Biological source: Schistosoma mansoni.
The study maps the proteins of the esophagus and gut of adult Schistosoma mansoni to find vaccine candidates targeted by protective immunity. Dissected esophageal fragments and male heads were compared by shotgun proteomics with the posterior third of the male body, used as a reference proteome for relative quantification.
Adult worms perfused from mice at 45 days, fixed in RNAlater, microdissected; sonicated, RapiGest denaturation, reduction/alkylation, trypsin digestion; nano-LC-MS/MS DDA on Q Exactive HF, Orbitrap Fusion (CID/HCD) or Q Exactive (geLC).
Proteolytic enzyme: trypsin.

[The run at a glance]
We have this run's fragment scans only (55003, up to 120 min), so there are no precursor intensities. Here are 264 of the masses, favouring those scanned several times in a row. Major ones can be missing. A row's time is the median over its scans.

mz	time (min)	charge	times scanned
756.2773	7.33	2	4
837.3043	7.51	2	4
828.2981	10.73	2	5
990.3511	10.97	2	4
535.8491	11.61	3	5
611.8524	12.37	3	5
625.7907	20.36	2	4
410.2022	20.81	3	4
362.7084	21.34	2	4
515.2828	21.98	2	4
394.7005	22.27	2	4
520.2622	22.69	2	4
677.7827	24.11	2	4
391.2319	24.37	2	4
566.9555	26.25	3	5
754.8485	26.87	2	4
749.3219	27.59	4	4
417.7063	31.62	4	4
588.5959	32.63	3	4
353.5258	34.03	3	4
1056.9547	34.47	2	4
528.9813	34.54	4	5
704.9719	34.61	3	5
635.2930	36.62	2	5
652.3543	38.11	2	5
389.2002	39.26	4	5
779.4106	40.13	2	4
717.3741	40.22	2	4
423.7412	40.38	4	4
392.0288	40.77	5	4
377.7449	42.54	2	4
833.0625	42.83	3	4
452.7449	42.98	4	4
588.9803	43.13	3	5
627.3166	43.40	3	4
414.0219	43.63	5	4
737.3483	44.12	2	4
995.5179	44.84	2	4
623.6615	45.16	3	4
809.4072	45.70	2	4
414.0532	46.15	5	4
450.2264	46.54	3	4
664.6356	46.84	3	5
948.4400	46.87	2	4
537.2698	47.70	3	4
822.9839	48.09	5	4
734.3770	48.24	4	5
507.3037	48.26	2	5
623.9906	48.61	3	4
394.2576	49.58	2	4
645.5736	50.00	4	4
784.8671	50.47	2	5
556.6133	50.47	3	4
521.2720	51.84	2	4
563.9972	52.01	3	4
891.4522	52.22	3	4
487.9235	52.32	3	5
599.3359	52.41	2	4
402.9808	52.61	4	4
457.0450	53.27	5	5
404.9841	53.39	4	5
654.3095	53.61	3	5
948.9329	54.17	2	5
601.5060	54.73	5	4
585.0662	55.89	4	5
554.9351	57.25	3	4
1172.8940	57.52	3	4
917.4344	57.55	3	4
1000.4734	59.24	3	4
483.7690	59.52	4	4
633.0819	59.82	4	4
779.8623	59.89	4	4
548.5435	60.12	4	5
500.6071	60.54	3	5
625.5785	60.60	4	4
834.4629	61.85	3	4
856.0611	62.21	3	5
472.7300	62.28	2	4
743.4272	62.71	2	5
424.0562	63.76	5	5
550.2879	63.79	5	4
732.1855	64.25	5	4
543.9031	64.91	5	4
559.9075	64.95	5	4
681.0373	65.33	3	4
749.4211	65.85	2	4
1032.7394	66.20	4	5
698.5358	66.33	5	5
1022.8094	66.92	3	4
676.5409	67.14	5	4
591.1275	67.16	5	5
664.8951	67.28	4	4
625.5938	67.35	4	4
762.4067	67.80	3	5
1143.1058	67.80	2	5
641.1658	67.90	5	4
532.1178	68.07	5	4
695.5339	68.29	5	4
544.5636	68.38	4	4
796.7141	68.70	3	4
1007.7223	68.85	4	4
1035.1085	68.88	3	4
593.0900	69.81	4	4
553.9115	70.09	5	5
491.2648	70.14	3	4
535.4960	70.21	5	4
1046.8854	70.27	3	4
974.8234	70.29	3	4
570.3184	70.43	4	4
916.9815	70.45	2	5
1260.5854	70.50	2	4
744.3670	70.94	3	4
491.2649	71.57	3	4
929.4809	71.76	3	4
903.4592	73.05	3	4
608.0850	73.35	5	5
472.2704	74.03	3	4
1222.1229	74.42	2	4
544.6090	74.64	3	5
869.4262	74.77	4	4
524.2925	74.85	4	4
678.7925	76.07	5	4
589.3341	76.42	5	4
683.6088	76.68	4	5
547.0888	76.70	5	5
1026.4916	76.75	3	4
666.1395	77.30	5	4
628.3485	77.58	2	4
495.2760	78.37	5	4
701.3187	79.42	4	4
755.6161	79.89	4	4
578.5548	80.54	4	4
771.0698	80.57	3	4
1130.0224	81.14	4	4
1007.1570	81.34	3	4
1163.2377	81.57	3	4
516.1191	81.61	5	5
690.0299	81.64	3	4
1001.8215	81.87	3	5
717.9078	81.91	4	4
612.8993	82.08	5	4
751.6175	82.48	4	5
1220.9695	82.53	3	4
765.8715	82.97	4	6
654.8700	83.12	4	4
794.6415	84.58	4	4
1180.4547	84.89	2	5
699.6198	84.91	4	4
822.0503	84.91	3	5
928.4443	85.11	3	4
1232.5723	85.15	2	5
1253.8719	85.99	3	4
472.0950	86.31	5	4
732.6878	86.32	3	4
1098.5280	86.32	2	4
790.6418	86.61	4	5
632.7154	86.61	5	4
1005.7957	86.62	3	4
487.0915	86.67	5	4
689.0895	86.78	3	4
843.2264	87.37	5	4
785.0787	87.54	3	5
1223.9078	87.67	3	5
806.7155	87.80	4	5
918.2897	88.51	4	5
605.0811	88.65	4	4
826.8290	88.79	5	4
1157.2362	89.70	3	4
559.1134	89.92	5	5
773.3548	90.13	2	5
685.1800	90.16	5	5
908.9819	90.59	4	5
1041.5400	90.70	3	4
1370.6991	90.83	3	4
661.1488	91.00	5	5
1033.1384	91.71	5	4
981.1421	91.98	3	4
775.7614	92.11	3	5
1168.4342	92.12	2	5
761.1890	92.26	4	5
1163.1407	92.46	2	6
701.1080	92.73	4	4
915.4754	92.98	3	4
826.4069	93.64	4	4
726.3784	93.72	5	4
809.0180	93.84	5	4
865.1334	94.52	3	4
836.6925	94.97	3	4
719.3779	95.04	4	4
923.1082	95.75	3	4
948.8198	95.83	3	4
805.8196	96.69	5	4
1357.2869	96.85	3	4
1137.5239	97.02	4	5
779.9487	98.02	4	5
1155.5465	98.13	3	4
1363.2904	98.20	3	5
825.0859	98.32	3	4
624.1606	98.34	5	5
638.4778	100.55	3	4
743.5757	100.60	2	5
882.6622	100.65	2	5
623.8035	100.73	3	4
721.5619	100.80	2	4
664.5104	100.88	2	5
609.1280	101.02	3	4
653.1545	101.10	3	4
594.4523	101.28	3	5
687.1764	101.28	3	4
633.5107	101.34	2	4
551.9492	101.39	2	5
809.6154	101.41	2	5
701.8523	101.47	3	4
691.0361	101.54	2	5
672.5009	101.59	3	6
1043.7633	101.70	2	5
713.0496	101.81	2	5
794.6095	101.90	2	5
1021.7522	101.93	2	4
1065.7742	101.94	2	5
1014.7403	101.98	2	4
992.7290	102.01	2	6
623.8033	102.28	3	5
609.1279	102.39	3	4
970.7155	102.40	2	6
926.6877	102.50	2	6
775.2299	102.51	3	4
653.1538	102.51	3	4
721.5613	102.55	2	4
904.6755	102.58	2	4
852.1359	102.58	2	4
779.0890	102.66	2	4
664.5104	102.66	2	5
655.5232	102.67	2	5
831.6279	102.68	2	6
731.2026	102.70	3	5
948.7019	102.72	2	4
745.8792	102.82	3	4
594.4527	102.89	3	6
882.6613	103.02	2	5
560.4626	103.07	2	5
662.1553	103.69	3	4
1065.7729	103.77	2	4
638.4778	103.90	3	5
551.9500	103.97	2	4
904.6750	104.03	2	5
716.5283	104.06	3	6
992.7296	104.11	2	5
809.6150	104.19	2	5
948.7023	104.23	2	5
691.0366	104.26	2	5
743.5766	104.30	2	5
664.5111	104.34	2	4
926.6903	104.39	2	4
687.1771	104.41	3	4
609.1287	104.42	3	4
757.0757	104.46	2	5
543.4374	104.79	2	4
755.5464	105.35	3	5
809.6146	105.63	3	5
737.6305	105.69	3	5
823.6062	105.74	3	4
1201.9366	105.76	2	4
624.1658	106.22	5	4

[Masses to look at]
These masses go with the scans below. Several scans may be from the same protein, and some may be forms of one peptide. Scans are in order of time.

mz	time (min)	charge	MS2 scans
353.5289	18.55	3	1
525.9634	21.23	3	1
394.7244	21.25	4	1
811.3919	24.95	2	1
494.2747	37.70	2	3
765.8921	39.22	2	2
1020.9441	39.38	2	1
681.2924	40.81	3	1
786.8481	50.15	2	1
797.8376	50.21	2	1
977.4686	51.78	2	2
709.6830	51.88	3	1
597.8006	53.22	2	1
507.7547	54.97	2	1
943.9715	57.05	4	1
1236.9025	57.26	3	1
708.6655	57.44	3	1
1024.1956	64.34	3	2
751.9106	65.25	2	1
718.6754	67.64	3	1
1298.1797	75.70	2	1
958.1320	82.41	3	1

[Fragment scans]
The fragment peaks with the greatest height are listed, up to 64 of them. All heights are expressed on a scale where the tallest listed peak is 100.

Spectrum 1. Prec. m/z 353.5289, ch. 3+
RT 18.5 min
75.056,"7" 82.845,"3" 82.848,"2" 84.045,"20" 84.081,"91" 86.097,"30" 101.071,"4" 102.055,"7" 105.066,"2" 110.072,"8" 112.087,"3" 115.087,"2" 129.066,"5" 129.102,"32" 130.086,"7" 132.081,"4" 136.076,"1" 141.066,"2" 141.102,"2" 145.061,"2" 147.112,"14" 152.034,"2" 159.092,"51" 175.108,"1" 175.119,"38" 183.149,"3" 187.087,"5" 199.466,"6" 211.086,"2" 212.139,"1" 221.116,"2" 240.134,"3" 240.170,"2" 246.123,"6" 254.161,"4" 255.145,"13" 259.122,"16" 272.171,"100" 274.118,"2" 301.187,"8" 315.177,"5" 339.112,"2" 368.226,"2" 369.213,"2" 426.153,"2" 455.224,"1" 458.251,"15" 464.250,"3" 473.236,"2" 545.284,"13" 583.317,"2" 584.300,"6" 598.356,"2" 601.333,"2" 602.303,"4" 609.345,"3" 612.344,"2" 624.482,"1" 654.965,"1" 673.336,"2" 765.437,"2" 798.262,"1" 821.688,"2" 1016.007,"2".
Peptide call: KKEAGSWPR (almost certain)
Annotation: y(1) +R 175.119; y(2) +P 272.171; y(3) +W 458.251; y(4) +S 545.284; y(5) +G 602.303; y(6) +A 673.336; b(2)^2+ +KK 129.102; b(6) 601.333; y(2)-H2O 254.161; y(2)-NH3 255.145; y(3)-NH3^2+ 221.116; b(2)-NH3 240.170; b(3)-H2O 368.226; b(3)-NH3 369.213; b(6)-H2O 583.317; b(6)-NH3 584.300; AG-CO internal 101.071; AG internal 129.066; GS internal 145.061; SW-CO internal 246.123; SW internal 274.118; imm. E-H2O 84.045; imm. K-NH3 84.081; imm. E 102.055; imm. R-NH3 112.087; imm. W 159.092

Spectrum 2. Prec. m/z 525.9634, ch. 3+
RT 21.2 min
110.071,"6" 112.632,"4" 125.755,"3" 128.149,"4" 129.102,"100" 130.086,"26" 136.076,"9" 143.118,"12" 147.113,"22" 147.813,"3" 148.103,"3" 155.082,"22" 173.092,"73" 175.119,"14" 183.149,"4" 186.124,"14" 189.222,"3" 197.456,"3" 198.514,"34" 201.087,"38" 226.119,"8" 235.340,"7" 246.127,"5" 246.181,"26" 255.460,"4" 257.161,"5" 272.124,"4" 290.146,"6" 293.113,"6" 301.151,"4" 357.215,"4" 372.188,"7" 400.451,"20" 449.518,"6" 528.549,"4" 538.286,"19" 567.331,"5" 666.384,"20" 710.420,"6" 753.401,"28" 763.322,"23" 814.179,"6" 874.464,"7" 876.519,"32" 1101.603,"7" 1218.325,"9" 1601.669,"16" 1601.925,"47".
Peptide call: AEAGKDKPIKYEVK (almost certain)
Annotation: y(1) +K 147.113; y(2) +V 246.181; y(4) +YE 538.286; y(5) +K 666.384; y(7) +PI 876.519; b(2) +AE 201.087; b(3) +A 272.124; y(1)-H2O 129.102; y(1)-NH3 130.086; y(3)-H2O 357.215; a(2) 173.092; AGK internal 257.161; GKD internal 301.151; AGKD internal 372.188; imm. Y 136.076

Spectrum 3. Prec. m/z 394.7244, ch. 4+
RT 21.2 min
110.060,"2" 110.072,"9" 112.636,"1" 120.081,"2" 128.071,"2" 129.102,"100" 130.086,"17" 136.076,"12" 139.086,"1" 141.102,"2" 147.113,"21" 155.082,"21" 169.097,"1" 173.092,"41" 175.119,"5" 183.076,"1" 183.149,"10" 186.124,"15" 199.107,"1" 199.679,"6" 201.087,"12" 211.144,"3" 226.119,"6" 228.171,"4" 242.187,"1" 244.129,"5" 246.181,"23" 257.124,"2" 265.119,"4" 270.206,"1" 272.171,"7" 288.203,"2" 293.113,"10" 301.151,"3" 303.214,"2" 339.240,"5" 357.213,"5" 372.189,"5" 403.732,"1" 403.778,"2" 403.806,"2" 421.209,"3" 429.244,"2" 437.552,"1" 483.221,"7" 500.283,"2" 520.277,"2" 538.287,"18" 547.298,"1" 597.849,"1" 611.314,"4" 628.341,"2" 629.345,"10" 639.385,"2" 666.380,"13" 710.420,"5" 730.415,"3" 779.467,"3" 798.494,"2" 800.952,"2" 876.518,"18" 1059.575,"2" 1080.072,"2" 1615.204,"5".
The same neutral mass as scan 2, at another charge and at about the same time. Shared peaks include scan 2's b(2), y(1), y(2), y(4), y(5) and y(7).
Peptide call: AEAGKDKPIKYEVK (almost certain)
Annotation: y(1) +K 147.113; y(2) +V 246.181; y(4) +YE 538.287; y(5) +K 666.380; y(6) +I 779.467; y(7) +P 876.518; b(2) +AE 201.087; y(1)-H2O 129.102; y(1)-NH3 130.086; y(2)-H2O 228.171; y(3)-H2O 357.213; y(4)-H2O 520.277; b(2)-H2O 183.076; a(2) 173.092; a(3) 244.129; GKD internal 301.151; KPI internal 339.240; AGKD internal 372.189; KYE internal 421.209; GKDK internal 429.244; PIKYEV internal 730.415; imm. Y 136.076

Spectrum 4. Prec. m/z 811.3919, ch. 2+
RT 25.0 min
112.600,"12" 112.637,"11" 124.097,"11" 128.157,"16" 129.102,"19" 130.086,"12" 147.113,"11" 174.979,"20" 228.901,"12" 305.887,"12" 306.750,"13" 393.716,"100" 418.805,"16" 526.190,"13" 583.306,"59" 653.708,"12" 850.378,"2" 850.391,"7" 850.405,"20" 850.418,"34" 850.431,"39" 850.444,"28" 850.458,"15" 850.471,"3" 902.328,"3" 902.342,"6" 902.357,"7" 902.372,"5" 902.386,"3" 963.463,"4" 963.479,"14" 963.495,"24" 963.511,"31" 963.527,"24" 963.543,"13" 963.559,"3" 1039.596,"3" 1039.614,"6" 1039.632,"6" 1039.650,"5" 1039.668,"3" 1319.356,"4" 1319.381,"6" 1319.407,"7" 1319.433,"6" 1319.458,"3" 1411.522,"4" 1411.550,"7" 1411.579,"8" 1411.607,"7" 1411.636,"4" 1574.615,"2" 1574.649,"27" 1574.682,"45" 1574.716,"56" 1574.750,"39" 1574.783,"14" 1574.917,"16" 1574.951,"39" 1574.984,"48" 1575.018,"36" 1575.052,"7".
Peptide call: not identified

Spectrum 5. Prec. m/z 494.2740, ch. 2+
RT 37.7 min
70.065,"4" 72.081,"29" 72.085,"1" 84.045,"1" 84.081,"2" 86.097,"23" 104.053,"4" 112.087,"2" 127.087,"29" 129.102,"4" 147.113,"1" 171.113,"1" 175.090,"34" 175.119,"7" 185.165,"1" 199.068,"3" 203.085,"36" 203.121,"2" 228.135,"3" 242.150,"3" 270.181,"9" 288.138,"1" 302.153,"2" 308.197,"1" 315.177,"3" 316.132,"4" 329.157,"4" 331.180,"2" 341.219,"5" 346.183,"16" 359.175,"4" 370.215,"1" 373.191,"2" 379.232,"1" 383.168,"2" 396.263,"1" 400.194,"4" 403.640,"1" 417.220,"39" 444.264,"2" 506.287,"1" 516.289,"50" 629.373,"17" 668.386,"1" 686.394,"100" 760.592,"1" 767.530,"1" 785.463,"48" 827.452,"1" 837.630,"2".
Peptide call: AMVGLVAGGGR (almost certain)
Annotation: y(1) +R 175.119; y(4) +GGG 346.183; y(5) +A 417.220; y(6) +V 516.289; y(7) +L 629.373; y(8) +G 686.394; y(9) +V 785.463; b(2) +AM 203.085; b(3) +V 302.153; b(4) +G 359.175; y(4)-NH3 329.157; y(5)-NH3 400.194; a(2) 175.090; a(4) 331.180; GL internal 171.113; VAG internal 228.135; VGL internal 270.181; MVG internal 288.138; GLVA internal 341.219; imm. V 72.081; imm. L/I 86.097; imm. M 104.053; imm. R-NH3 112.087

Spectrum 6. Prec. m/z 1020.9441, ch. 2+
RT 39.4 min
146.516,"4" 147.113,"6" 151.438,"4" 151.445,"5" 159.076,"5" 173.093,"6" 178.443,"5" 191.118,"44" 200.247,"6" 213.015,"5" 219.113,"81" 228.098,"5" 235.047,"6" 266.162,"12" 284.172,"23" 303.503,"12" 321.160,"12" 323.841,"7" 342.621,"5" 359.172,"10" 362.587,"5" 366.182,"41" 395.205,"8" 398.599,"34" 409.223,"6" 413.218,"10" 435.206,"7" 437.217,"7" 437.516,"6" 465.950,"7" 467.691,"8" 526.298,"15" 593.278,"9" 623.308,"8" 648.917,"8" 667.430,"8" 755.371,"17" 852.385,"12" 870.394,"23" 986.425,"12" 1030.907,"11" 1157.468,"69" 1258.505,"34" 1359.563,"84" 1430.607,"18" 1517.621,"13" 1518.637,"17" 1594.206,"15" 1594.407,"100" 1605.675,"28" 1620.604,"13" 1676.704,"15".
Peptide call: AFFASSATTGDDDNDIEHK (almost certain)
Annotation: y(1) +K 147.113; y(2) +H 284.172; y(3) +E 413.218; y(4) +I 526.298; y(6) +ND 755.371; y(7) +D 870.394; y(10) +GDD 1157.468; y(11) +T 1258.505; y(12) +T 1359.563; y(13) +A 1430.607; y(14) +S 1517.621; b(2) +AF 219.113; b(3) +F 366.182; b(4) +A 437.217; y(2)-H2O 266.162; y(3)-H2O 395.205; y(5)-H2O 623.308; y(7)-H2O 852.385; b(6)-H2O 593.278; a(2) 191.118; a(4) 409.223; AS internal 159.076; AT internal 173.093; y(14) M+1 1518.637

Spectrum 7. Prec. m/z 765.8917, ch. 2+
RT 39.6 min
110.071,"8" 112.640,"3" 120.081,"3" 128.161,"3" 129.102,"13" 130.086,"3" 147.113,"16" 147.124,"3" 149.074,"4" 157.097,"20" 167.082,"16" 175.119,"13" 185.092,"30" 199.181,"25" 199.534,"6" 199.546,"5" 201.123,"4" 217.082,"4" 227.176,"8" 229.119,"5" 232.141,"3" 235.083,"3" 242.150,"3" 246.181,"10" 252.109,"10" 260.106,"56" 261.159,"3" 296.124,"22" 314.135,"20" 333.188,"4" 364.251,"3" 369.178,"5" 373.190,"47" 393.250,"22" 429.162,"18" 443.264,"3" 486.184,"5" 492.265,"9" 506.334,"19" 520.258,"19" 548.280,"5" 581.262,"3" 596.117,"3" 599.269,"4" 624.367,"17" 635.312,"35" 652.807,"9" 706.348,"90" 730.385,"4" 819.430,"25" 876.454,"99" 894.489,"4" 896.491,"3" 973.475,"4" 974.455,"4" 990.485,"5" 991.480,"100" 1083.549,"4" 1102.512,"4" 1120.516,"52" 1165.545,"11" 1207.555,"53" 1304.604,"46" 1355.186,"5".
Peptide call: LLPSEN(deam)GIASTNTGR (almost certain)
Annotation: y(1) +R 175.119; y(2) +G 232.141; y(3) +T 333.188; y(5) +TN 548.280; y(6) +S 635.312; y(7) +A 706.348; y(8) +I 819.430; y(9) +G 876.454; y(10) +N(deam) 991.480; y(11) +E 1120.516; y(12) +S 1207.555; y(13) +P 1304.604; y(13)^2+ 652.807; b(2) +LL 227.176; y(10)-H2O 973.475; y(10)-NH3 974.455; y(11)-H2O 1102.512; b(4)-H2O 393.250; a(2) 199.181; PS-CO internal 157.097; PS-H2O internal 167.082; PS internal 185.092; SE internal 217.082; GIA internal 242.150; PSE-H2O internal 296.124; PSE internal 314.135; PSEN(deam) internal 429.162; PSEN(deam)G internal 486.184; PSEN(deam)GI internal 599.269

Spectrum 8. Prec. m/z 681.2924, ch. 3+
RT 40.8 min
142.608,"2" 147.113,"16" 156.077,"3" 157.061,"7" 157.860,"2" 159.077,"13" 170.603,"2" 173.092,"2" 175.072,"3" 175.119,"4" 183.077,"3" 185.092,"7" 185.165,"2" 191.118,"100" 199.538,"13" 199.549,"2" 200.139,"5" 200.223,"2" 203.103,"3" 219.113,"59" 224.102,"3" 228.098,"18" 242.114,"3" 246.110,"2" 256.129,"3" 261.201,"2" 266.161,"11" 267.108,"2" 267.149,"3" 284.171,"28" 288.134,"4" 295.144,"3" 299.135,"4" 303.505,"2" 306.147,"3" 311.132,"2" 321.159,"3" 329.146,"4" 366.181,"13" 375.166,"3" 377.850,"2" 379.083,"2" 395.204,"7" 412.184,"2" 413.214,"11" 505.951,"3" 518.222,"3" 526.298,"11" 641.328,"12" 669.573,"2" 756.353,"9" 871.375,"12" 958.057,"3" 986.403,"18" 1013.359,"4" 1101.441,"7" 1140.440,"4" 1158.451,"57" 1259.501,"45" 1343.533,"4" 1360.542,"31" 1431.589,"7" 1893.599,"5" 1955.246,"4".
Compared with scan 6, the neutral mass is about 0.98 Da heavier. Recurring here: that scan's b(2), b(3), y(1), y(2), y(3) and y(4). Shifted by that mass: scan 6's y(6) to 756.353, y(7) to 871.375, y(10) to 1158.451, y(11) to 1259.501, y(12) to 1360.542.
Peptide call: AFFASSATTGDDDN(deam)DIEHK (almost certain)
Annotation: y(1) +K 147.113; y(2) +H 284.171; y(3) +E 413.214; y(4) +I 526.298; y(5) +D 641.328; y(6) +N(deam) 756.353; y(7) +D 871.375; y(8) +D 986.403; y(9) +D 1101.441; y(10) +G 1158.451; y(11) +T 1259.501; y(12) +T 1360.542; y(13) +A 1431.589; b(2) +AF 219.113; b(3) +F 366.181; y(2)-H2O 266.161; y(3)-H2O 395.204; y(10)-H2O 1140.440; y(12)-NH3 1343.533; a(2) 191.118; SS-H2O internal 157.061; AS internal 159.077; AT internal 173.092; SS internal 175.072; TT-H2O internal 185.092; TT internal 203.103; ASS-H2O internal 228.098; ASS internal 246.110; EH internal 267.108; FF-CO internal 267.149; FAS-H2O internal 288.134; FF internal 295.144; FAS internal 306.147

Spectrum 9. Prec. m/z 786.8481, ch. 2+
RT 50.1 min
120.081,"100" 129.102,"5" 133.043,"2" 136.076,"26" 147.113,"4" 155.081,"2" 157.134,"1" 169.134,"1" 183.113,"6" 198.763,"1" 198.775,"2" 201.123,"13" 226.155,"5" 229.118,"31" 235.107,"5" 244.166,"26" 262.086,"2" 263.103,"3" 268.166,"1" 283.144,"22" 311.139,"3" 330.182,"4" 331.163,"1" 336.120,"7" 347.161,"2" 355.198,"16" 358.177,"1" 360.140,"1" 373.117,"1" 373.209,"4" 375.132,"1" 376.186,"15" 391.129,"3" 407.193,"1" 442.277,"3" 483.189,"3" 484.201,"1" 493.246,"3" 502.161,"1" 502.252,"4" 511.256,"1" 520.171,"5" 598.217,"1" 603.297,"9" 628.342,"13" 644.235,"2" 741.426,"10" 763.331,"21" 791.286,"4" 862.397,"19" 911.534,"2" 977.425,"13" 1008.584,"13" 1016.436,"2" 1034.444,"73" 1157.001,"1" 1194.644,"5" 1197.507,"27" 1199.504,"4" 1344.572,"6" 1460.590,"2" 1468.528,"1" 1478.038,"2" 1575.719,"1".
Peptide call: LDFYGDVC(cam)TEEPK (almost certain)
Annotation: y(1) +K 147.113; y(2) +P 244.166; y(3) +E 373.209; y(4) +E 502.252; y(5) +T 603.297; y(6) +C(cam) 763.331; y(7) +V 862.397; y(8) +D 977.425; y(9) +G 1034.444; y(10) +Y 1197.507; y(11) +F 1344.572; b(2) +LD 229.118; b(3) +F 376.186; y(1)-H2O 129.102; y(2)-H2O 226.155; y(3)-H2O 355.198; y(9)-H2O 1016.436; b(3)-H2O 358.177; a(2) 201.123; DF-CO internal 235.107; C(cam)T internal 262.086; DF internal 263.103; FY-CO internal 283.144; FY internal 311.139; YGD internal 336.120; TEE internal 360.140; C(cam)TE-H2O internal 373.117; DVC(cam) internal 375.132; C(cam)TE internal 391.129; DFYG internal 483.189; C(cam)TEE internal 520.171; imm. F 120.081; imm. C(cam) 133.043; imm. Y 136.076

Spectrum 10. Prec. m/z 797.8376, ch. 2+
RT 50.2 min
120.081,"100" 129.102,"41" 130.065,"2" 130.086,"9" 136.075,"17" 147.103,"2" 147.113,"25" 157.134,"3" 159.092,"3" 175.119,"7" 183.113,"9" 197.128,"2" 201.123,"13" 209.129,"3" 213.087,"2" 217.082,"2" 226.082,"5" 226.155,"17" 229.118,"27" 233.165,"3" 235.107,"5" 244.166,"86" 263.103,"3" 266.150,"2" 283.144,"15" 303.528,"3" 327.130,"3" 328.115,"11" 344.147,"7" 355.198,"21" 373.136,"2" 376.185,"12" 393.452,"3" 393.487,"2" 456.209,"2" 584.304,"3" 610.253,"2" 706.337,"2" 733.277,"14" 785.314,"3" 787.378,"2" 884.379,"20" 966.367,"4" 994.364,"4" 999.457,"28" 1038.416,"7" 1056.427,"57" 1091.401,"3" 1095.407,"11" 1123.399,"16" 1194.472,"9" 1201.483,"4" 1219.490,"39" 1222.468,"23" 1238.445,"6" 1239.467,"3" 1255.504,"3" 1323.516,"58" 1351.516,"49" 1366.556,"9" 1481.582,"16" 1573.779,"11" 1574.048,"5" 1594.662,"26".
Compared with scan 9, the neutral mass is about 21.98 Da heavier. The peaks in common include scan 9's b(2), b(3), y(1) and y(2). Moved by the same mass: scan 9's y(6) to 785.314, y(7) to 884.379, y(9) to 1056.427, y(10) to 1219.490, y(11) to 1366.556.
Peptide call: LDFYGDVC(cam)TEEPK with a sodium ion in place of a proton (+21.982 Da); the site is not settled (highly likely)
Annotation: y(1) +K 147.113; y(2) +P 244.166; y(6) 785.314; y(7) +V 884.379; y(9) +GD 1056.427; y(10) +Y 1219.490; y(10)^2+ 610.253; y(11) +F 1366.556; y(12) +D 1481.582; b(2) +LD 229.118; b(3) +F 376.185; b(10) 1222.468; b(11) +E 1351.516; y(1)-H2O 129.102; y(1)-NH3 130.086; y(2)-H2O 226.155; y(3)-H2O 355.198; y(9)-H2O 1038.416; y(10)-H2O 1201.483; a(2) 201.123; a(10) 1194.472; a(11) 1323.516; prec 1594.662; DF-CO internal 235.107; DF internal 263.103; imm. F 120.081; imm. Y 136.075

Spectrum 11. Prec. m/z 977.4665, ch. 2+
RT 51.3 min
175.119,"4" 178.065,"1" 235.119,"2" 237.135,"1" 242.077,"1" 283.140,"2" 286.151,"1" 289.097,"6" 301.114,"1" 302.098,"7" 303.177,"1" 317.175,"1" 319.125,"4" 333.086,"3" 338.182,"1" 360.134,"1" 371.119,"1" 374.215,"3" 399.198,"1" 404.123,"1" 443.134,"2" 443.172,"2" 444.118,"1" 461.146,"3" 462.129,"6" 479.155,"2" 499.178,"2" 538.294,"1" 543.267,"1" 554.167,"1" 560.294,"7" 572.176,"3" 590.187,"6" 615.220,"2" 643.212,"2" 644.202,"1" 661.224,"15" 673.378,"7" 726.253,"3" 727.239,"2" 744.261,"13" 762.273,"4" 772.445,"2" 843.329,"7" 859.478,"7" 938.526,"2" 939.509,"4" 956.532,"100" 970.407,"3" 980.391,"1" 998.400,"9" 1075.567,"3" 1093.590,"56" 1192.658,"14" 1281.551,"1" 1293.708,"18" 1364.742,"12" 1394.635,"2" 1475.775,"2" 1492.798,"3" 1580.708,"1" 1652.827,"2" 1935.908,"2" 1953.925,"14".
Peptide call: (ac)-SGDC(cam)QATVHPSVLWAQR (almost certain)
Annotation: y(1) +R 175.119; y(2) +Q 303.177; y(3) +A 374.215; y(4) +W 560.294; y(5) +L 673.378; y(6) +V 772.445; y(7) +S 859.478; y(8) +P 956.532; y(9) +H 1093.590; y(10) +V 1192.658; y(11) +T 1293.708; y(12) +A 1364.742; y(13) +Q 1492.798; y(14) +C(cam) 1652.827; b(3) +(ac)-SGD 302.098; b(4) +C(cam) 462.129; b(5) +Q 590.187; b(6) +A 661.224; b(7) +T 762.273; b(9) +VH 998.400; b(12) +PSV 1281.551; b(13) +L 1394.635; b(14) +W 1580.708; y(2)-NH3 286.151; y(4)-NH3 543.267; y(8)-H2O 938.526; y(8)-NH3 939.509; y(9)-H2O^2+ 538.294; y(13)-NH3 1475.775; b(4)-H2O 444.118; b(5)-H2O 572.176; b(6)-H2O 643.212; b(6)-NH3 644.202; b(7)-H2O 744.261; b(8)-H2O 843.329; b(9)-H2O 980.391; a(9) 970.407; prec 1953.925; HP internal 235.119; VH internal 237.135; C(cam)Q internal 289.097; GDC(cam) internal 333.086; TVH internal 338.182; C(cam)QA internal 360.134; DC(cam)Q internal 404.123; GDC(cam)Q internal 461.146

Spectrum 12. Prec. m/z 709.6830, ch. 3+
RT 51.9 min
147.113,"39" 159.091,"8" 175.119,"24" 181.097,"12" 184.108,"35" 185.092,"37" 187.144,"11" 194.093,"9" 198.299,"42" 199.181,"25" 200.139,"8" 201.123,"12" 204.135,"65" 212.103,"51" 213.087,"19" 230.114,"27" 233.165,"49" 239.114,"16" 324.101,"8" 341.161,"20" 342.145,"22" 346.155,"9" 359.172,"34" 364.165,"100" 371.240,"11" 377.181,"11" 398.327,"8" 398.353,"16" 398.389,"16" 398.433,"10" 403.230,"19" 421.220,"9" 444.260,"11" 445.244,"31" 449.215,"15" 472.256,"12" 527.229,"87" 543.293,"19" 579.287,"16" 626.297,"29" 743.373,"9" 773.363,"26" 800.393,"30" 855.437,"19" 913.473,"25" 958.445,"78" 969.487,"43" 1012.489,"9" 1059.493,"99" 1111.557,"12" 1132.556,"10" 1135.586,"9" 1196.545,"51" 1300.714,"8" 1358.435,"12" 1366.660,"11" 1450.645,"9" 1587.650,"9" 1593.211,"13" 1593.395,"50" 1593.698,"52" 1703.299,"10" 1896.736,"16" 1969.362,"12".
Peptide call: QTFIAAEGLHTGQFVYC(cam)GK (almost certain)
Annotation: y(1) +K 147.113; y(2) +G 204.135; y(3) +C(cam) 364.165; y(4) +Y 527.229; y(5) +V 626.297; y(6) +F 773.363; y(8) +GQ 958.445; y(9) +T 1059.493; y(10) +H 1196.545; y(12) +GL 1366.660; b(2) +QT 230.114; b(3) +F 377.181; y(3)-H2O 346.155; b(2)-H2O 212.103; b(2)-NH3 213.087; b(3)-H2O 359.172; b(4)-H2O 472.256; b(5)-H2O 543.293; b(7)-H2O 743.373; b(8)-H2O 800.393; b(9)-H2O 913.473; HT internal 239.114; YC(cam) internal 324.101

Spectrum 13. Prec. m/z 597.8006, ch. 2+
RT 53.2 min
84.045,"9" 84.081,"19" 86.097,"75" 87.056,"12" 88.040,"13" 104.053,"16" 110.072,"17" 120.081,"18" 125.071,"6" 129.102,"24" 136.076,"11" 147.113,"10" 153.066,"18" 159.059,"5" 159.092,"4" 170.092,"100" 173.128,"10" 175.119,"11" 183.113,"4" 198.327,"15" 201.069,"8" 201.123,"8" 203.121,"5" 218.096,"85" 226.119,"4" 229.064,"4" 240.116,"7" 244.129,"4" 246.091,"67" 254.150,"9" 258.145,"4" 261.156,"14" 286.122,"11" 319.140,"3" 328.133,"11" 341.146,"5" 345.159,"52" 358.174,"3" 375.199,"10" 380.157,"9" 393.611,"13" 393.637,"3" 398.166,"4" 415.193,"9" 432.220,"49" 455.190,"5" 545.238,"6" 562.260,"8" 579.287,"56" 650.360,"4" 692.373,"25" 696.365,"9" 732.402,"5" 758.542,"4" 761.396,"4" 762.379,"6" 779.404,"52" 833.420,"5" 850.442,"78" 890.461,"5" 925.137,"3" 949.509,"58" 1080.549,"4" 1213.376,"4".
Peptide call: NMVASLFGNNK (almost certain)
Annotation: y(1) +K 147.113; y(2) +N 261.156; y(3) +N 375.199; y(4) +G 432.220; y(5) +F 579.287; y(6) +L 692.373; y(7) +S 779.404; y(8) +A 850.442; y(9) +V 949.509; y(10) +M 1080.549; b(2) +NM 246.091; b(3) +V 345.159; y(1)-H2O 129.102; y(2)-NH3 244.129; y(3)-NH3 358.174; y(4)-NH3 415.193; y(5)-NH3 562.260; y(7)-H2O 761.396; y(7)-NH3 762.379; y(8)-NH3 833.420; b(2)-NH3 229.064; b(3)-NH3 328.133; a(1) 87.056; a(2) 218.096; SL-CO internal 173.128; SL-H2O internal 183.113; SL internal 201.123; VAS internal 258.145; FGN internal 319.140; imm. K-NH3 84.081; imm. L/I 86.097; imm. M 104.053; imm. F 120.081

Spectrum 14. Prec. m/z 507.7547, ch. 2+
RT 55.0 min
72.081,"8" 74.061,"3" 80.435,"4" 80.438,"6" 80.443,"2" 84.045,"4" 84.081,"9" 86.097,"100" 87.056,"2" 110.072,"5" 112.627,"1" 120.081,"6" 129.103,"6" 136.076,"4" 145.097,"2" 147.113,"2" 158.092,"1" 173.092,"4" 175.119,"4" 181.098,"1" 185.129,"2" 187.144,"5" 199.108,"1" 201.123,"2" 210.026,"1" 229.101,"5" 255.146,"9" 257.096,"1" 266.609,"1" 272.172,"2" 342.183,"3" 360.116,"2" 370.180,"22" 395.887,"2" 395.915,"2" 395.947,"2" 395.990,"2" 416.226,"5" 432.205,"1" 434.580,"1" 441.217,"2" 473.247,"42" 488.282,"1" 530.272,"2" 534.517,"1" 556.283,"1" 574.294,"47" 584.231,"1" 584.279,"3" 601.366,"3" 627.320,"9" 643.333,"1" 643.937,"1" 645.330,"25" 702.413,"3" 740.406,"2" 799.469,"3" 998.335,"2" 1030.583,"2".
Peptide call: C(pyrocam)LLATGGSPR (more likely than not)
Annotation: y(1) +R 175.119; y(2) +P 272.172; y(4) +GS 416.226; y(5) +G 473.247; y(6) +T 574.294; y(7) +A 645.330; b(2) +C(pyrocam)L 257.096; b(3) +L 370.180; b(4) +A 441.217; y(1)-NH3 158.092; y(2)-NH3 255.146; y(6)-H2O 556.283; y(7)-H2O 627.320; y(8)-H2O 740.406; a(2) 229.101; a(3) 342.183; AT-CO internal 145.097; AT internal 173.092; LA internal 185.129; imm. T 74.061; imm. L/I 86.097

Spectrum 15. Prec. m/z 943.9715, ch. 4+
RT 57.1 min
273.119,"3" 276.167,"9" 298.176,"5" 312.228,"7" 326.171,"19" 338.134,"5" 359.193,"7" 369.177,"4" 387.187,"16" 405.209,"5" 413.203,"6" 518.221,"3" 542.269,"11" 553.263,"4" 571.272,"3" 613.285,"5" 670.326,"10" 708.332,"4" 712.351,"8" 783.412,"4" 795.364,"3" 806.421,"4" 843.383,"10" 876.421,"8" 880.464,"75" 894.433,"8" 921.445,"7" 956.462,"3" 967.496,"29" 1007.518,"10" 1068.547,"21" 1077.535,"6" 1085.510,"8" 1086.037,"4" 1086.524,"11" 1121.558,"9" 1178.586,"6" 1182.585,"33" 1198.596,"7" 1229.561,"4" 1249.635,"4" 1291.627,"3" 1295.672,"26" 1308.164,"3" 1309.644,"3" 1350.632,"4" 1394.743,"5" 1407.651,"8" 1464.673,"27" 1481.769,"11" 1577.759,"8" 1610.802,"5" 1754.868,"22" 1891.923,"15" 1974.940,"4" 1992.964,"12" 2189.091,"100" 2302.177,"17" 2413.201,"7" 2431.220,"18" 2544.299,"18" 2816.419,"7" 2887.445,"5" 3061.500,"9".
Peptide call: SGLEPEVSSASNALEIPVTHGSESVLNTSPIQHETR (almost certain)
Annotation: y(2) +TR 276.167; y(3) +E 405.209; y(4) +H 542.269; y(5) +Q 670.326; y(6) +I 783.412; y(7) +P 880.464; y(8) +S 967.496; y(9) +T 1068.547; y(10) +N 1182.585; y(11) +L 1295.672; y(12) +V 1394.743; y(13) +S 1481.769; y(14) +E 1610.802; y(16) +GS 1754.868; y(17) +H 1891.923; y(18) +T 1992.964; y(20) +PV 2189.091; y(21) +I 2302.177; y(22) +E 2431.220; y(23) +L 2544.299; y(24)^2+ +A 1308.164; y(26) +SN 2816.419; y(27) +A 2887.445; y(29) +SS 3061.500; b(4) 387.187; b(6) +PE 613.285; b(7) +V 712.351; b(13) 1229.561; y(20)-H2O^2+ 1086.037; y(22)-H2O 2413.201; b(4)-H2O 369.177; a(4) 359.193; ASN internal 273.119; PVT internal 298.176; PEV internal 326.171; PEVS internal 413.203; PEVSSA internal 571.272

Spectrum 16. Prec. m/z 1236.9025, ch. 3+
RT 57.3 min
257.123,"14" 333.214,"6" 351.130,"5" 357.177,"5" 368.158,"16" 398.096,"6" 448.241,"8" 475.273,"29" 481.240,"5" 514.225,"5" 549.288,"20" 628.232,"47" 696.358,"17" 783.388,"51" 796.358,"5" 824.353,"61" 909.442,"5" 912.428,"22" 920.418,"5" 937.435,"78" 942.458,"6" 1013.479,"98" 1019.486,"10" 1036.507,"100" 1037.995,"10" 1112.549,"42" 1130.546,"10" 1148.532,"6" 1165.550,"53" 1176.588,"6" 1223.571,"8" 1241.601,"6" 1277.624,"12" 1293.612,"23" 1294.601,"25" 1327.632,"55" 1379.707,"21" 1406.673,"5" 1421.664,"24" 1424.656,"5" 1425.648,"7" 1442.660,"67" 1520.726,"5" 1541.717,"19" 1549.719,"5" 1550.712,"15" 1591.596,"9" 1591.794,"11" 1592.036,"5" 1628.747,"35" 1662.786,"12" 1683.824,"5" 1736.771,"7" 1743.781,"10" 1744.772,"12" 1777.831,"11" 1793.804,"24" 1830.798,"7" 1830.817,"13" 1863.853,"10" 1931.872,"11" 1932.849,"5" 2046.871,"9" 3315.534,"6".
Peptide call: NSSDHSPVIVEQQQLDTSDSVDSQVTESFTDSVK (almost certain)
Annotation: y(3) +SVK 333.214; y(4) +D 448.241; y(5) +T 549.288; y(6) +F 696.358; y(7) +S 783.388; y(8) +E 912.428; y(9) +T 1013.479; y(10) +V 1112.549; y(12) +SQ 1327.632; y(13) +D 1442.660; y(14) +V 1541.717; y(15) +S 1628.747; y(16) +D 1743.781; y(17) +S 1830.817; y(18) +T 1931.872; y(19) +D 2046.871; b(6) 628.232; b(8) +PV 824.353; b(9) +I 937.435; b(10) +V 1036.507; b(11) +E 1165.550; b(12) +Q 1293.612; b(13) +Q 1421.664; b(14) +Q 1549.719; b(15) +L 1662.786; b(16) +D 1777.831; y(11)-NH3 1223.571; y(13)-H2O 1424.656; y(13)-NH3 1425.648; b(9)-NH3 920.418; b(10)-NH3 1019.486; b(11)-NH3 1148.532; a(8) 796.358; a(9) 909.442; QQ internal 257.123; VEQ internal 357.177; EQQQ internal 514.225; y(16) M+1 1744.772

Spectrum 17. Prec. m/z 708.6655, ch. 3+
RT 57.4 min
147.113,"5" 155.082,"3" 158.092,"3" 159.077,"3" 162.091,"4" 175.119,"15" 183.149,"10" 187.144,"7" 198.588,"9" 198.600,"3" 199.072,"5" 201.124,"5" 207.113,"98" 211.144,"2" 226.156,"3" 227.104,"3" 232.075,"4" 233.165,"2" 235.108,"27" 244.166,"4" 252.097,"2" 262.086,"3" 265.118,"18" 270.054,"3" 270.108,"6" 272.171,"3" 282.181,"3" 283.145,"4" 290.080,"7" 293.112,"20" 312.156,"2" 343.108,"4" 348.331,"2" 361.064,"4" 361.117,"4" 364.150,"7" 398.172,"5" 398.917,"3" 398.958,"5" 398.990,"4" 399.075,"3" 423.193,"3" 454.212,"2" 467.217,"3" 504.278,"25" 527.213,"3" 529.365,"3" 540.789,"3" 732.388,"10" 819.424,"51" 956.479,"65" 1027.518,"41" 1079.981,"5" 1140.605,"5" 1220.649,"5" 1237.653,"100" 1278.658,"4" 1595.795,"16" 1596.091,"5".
Peptide call: SFYEAC(cam)EPLAHSLDSLER (almost certain)
Annotation: y(1) +R 175.119; y(4) +SLE 504.278; y(6) +LD 732.388; y(7) +S 819.424; y(8) +H 956.479; y(9) +A 1027.518; y(10) +L 1140.605; y(11) +P 1237.653; b(2) +SF 235.108; b(3) +Y 398.172; b(4) +E 527.213; y(1)-NH3 158.092; a(2) 207.113; PL-CO internal 183.149; SL internal 201.124; PL internal 211.144; EP internal 227.104; AC(cam) internal 232.075; C(cam)E-CO internal 262.086; YE-CO internal 265.118; PLA internal 282.181; C(cam)E internal 290.080; YE internal 293.112; EAC(cam)-H2O internal 343.108; EAC(cam) internal 361.117; YEA internal 364.150

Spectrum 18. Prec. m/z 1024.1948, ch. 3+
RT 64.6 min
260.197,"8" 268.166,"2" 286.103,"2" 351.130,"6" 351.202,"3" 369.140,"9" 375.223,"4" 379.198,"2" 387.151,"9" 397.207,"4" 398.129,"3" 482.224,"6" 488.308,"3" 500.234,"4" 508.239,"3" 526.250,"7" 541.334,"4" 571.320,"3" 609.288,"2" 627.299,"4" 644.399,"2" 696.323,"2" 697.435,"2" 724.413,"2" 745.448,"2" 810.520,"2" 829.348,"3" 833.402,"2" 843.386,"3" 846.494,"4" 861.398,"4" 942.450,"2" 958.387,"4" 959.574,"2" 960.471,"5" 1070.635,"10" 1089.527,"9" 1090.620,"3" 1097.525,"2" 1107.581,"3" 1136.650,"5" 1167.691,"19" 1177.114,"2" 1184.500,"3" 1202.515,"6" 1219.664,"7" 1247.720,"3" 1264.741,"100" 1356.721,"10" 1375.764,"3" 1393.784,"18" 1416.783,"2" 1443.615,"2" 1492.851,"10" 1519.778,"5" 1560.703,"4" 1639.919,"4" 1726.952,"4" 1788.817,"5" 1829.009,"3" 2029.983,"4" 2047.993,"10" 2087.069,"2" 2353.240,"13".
Peptide call: ESSTIAEPGIEETSFVEPPPYLRPPLSK (highly likely)
Annotation: y(5) 541.334; y(6) +R 697.435; y(7) +L 810.520; y(9) +PY 1070.635; y(10) +P 1167.691; y(11) +P 1264.741; y(12) +E 1393.784; y(13) +V 1492.851; y(14) +F 1639.919; y(15) +S 1726.952; y(21) 2353.240; y(21)^2+ 1177.114; y(11)-NH3 1247.720; y(12)-H2O 1375.764; b(3)-H2O 286.103; b(4)-H2O 387.151; b(5)-H2O 500.234; b(15)-H2O 1560.703; b(17)-H2O 1788.817; PGI internal 268.166; EPGI internal 397.207; PGIEE internal 526.250; PGIEET internal 627.299; PPPYLR internal 724.413

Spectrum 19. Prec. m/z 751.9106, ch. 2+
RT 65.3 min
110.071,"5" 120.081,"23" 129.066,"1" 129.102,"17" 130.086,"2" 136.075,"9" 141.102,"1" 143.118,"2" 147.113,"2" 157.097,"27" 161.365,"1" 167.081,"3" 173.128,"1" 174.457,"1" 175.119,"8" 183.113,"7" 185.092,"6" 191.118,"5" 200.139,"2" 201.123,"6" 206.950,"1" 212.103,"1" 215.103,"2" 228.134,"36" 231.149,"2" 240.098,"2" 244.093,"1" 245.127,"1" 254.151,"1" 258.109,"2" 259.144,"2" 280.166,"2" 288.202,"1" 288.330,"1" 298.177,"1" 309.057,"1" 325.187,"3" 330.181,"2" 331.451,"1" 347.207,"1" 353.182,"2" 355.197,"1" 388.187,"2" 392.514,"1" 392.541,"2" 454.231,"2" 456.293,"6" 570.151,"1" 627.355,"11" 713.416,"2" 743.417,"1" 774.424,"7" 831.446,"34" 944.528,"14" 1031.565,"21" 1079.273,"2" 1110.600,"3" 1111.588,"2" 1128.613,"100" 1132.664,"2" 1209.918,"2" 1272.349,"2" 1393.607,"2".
Peptide call: GVAFPSLGFGNPALR (almost certain)
Annotation: y(1) +R 175.119; y(2) +L 288.202; y(4) +PA 456.293; y(6) +GN 627.355; y(7) +F 774.424; y(8) +G 831.446; y(9) +L 944.528; y(10) +S 1031.565; y(11) +P 1128.613; b(2) +GV 157.097; b(3) +A 228.134; y(11)-H2O 1110.600; y(11)-NH3 1111.588; a(2) 129.102; a(3) 200.139; PS-H2O internal 167.081; SL-CO internal 173.128; SL-H2O internal 183.113; PS internal 185.092; SL internal 201.123; NP internal 212.103; FP internal 245.127; PSL-H2O internal 280.166; PSL internal 298.177; PSLG internal 355.197; imm. F 120.081

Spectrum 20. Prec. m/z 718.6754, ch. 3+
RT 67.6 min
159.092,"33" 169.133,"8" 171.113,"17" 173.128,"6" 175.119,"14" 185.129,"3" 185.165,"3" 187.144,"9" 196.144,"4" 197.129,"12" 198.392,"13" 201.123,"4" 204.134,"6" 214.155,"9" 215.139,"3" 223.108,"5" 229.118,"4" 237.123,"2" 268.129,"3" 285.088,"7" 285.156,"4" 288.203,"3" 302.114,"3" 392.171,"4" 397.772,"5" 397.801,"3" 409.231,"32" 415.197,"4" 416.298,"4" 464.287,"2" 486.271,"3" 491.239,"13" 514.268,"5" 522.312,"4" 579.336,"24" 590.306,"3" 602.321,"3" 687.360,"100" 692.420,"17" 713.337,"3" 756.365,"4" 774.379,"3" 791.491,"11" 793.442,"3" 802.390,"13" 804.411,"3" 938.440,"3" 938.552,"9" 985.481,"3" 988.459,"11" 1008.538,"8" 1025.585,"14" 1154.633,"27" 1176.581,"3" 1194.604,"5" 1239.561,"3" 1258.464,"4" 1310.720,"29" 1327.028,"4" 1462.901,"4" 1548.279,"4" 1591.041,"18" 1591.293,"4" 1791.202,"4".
Peptide call: QGVFVAGDAASYWDPVVGC(cam)R (almost certain)
Annotation: y(1) +R 175.119; y(3) +GC(cam) 392.171; y(4) +V 491.239; y(5) +V 590.306; y(6) +P 687.360; y(7) +D 802.390; y(8) +W 988.459; b(3) +QGV 285.156; b(6) +FVA 602.321; b(8) +GD 774.379; b(3)-NH3 268.129; b(4)-NH3 415.197; b(5)-NH3 514.268; b(8)-H2O 756.365; b(11)-H2O 985.481; imm. W 159.092
Likely interfering peptide: AVIDSSSALGVESFVIGIPHR, 3+, precursor 718.72. Ions: b(2) 171.113; y(3) 409.231; y(4) 522.312; y(5) 579.336; y(6) 692.420; y(7) 791.491; y(8) 938.552; y(9) 1025.585; y(10) 1154.633; y(12) 1310.720

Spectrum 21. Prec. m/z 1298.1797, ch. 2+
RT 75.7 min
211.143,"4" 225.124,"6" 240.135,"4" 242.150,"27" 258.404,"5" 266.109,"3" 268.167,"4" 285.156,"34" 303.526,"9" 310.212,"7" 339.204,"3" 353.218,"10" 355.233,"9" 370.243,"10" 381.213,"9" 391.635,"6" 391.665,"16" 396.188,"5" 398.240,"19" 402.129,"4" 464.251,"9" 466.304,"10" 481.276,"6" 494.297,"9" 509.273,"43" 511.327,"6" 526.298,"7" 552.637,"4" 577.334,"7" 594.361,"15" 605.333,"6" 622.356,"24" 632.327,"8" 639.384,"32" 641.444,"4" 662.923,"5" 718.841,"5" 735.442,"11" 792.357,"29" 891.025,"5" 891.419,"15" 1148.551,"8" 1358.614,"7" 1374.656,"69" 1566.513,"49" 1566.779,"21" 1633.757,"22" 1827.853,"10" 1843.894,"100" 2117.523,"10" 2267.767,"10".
Peptide call: LQIGNILPIGAMPEGTVVC(cam)NLEEK (highly likely)
Annotation: y(5) 632.327; y(6) +C(cam) 792.357; y(7) +V 891.419; y(10) +GTV 1148.551; y(12) +PE 1374.656; y(15) +GAM 1633.757; y(17) +PI 1843.894; b(2) +LQ 242.150; b(3) +I 355.233; b(5) +GN 526.298; b(6) +I 639.384; b(2)-NH3 225.124; b(5)-NH3 509.273; b(6)-NH3 622.356; b(7)-NH3 735.442; LP internal 211.143; PIG internal 268.167; IGN internal 285.156; PIGA internal 339.204; IGNI internal 398.240

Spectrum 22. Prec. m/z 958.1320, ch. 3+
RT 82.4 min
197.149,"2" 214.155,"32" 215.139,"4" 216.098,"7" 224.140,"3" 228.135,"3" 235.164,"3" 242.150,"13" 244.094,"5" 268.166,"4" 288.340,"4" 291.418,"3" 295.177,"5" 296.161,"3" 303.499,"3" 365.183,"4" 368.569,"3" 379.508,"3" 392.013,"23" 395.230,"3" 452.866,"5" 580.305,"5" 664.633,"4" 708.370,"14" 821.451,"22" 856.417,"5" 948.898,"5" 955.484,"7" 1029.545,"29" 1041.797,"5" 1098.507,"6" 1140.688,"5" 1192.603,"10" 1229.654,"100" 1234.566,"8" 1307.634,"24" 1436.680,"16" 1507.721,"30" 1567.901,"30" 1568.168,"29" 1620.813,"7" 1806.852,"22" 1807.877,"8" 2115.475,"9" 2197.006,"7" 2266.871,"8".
Peptide call: QIASQFDLYGEIAEDYAHLQEYIR (highly likely)
Annotation: y(4) 580.305; y(5) +Q 708.370; y(6) +L 821.451; y(8) +AH 1029.545; y(9) +Y 1192.603; y(10) +D 1307.634; y(12) +AE 1507.721; y(13) +I 1620.813; y(15) +GE 1806.852; b(2) +QI 242.150; b(13) 1436.680; b(2)-H2O 224.140; b(3)-H2O 295.177; b(3)-NH3 296.161; b(11)-H2O 1234.566; a(2) 214.155; SQ internal 216.098

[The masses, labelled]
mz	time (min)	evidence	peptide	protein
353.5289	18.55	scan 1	KKEAGSWPR	Hsp90 co-chaperone (Tebp), putative (A0A3Q0KHL3)
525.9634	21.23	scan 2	AEAGKDKPIKYEVK	Hsp90 co-chaperone (Tebp), putative (A0A3Q0KHL3)
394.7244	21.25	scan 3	AEAGKDKPIKYEVK	Hsp90 co-chaperone (Tebp), putative (A0A3Q0KHL3)
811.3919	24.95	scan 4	unknown	-
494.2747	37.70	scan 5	AMVGLVAGGGR	Large ribosomal subunit protein uL2 (G4LY29)
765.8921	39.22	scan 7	LLPSEN(deam)GIASTNTGR	Disulfide oxidoreductase, putative (A0A3Q0KMX7)
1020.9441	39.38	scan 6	AFFASSATTGDDDNDIEHK	Disulfide oxidoreductase, putative (A0A3Q0KMX7)
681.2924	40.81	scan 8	AFFASSATTGDDDN(deam)DIEHK	Disulfide oxidoreductase, putative (A0A3Q0KMX7)
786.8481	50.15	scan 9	LDFYGDVC(cam)TEEPK	Hsp90 co-chaperone (Tebp), putative (A0A3Q0KHL3)
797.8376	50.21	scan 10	LDFYGDVC(cam)TEEPK + a sodium ion in place of a proton (+21.982 Da) (site open)	Hsp90 co-chaperone (Tebp), putative (A0A3Q0KHL3)
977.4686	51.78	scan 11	(ac)-SGDC(cam)QATVHPSVLWAQR	Hsp90 co-chaperone (Tebp), putative (A0A3Q0KHL3)
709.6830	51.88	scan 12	QTFIAAEGLHTGQFVYC(cam)GK	Large ribosomal subunit protein uL2 (G4LY29)
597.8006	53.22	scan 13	NMVASLFGNNK	Disulfide oxidoreductase, putative (A0A3Q0KMX7)
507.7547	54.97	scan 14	C(pyrocam)LLATGGSPR (uncertain)	Disulfide oxidoreductase, putative (A0A3Q0KMX7), if the peptide is right
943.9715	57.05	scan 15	SGLEPEVSSASNALEIPVTHGSESVLNTSPIQHETR	Disulfide oxidoreductase, putative (A0A3Q0KMX7)
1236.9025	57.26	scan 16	NSSDHSPVIVEQQQLDTSDSVDSQVTESFTDSVK	Disulfide oxidoreductase, putative (A0A3Q0KMX7)
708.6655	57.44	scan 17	SFYEAC(cam)EPLAHSLDSLER	Calponin-homology (CH) domain-containing protein (A0A5K4F2Q4)
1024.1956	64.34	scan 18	ESSTIAEPGIEETSFVEPPPYLRPPLSK	Disulfide oxidoreductase, putative (A0A3Q0KMX7)
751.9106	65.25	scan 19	GVAFPSLGFGNPALR	Calponin-homology (CH) domain-containing protein (A0A5K4F2Q4)
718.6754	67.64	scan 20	QGVFVAGDAASYWDPVVGC(cam)R	Disulfide oxidoreductase, putative (A0A3Q0KMX7)
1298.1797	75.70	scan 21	LQIGNILPIGAMPEGTVVC(cam)NLEEK	Large ribosomal subunit protein uL2 (G4LY29)
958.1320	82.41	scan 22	QIASQFDLYGEIAEDYAHLQEYIR	Disulfide oxidoreductase, putative (A0A3Q0KMX7)

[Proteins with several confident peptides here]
- Scans 1, 2, 3, 9, 10 and 11: 4 peptides of Hsp90 co-chaperone (Tebp), putative (A0A3Q0KHL3). These scans cover residues 2-18, 47-73 and 87-95 of its 193 residues.
- Scans 5, 12 and 21: 3 peptides of Large ribosomal subunit protein uL2 (G4LY29). These scans cover residues 74-92, 96-119 and 164-174 of its 259 residues.
- Scans 6, 7, 8, 13, 15, 16, 18, 20 and 22: 8 peptides of Disulfide oxidoreductase, putative (A0A3Q0KMX7). These scans cover residues 127-196, 260-287, 533-547, 607-626, 645-655, 696-714 and 809-832 of its 857 residues. Scan 14 may belong here too.
- Scans 17 and 19: 2 peptides of Calponin-homology (CH) domain-containing protein (A0A5K4F2Q4). These scans cover residues 3568-3585 and 4493-4507 of its 4920 residues.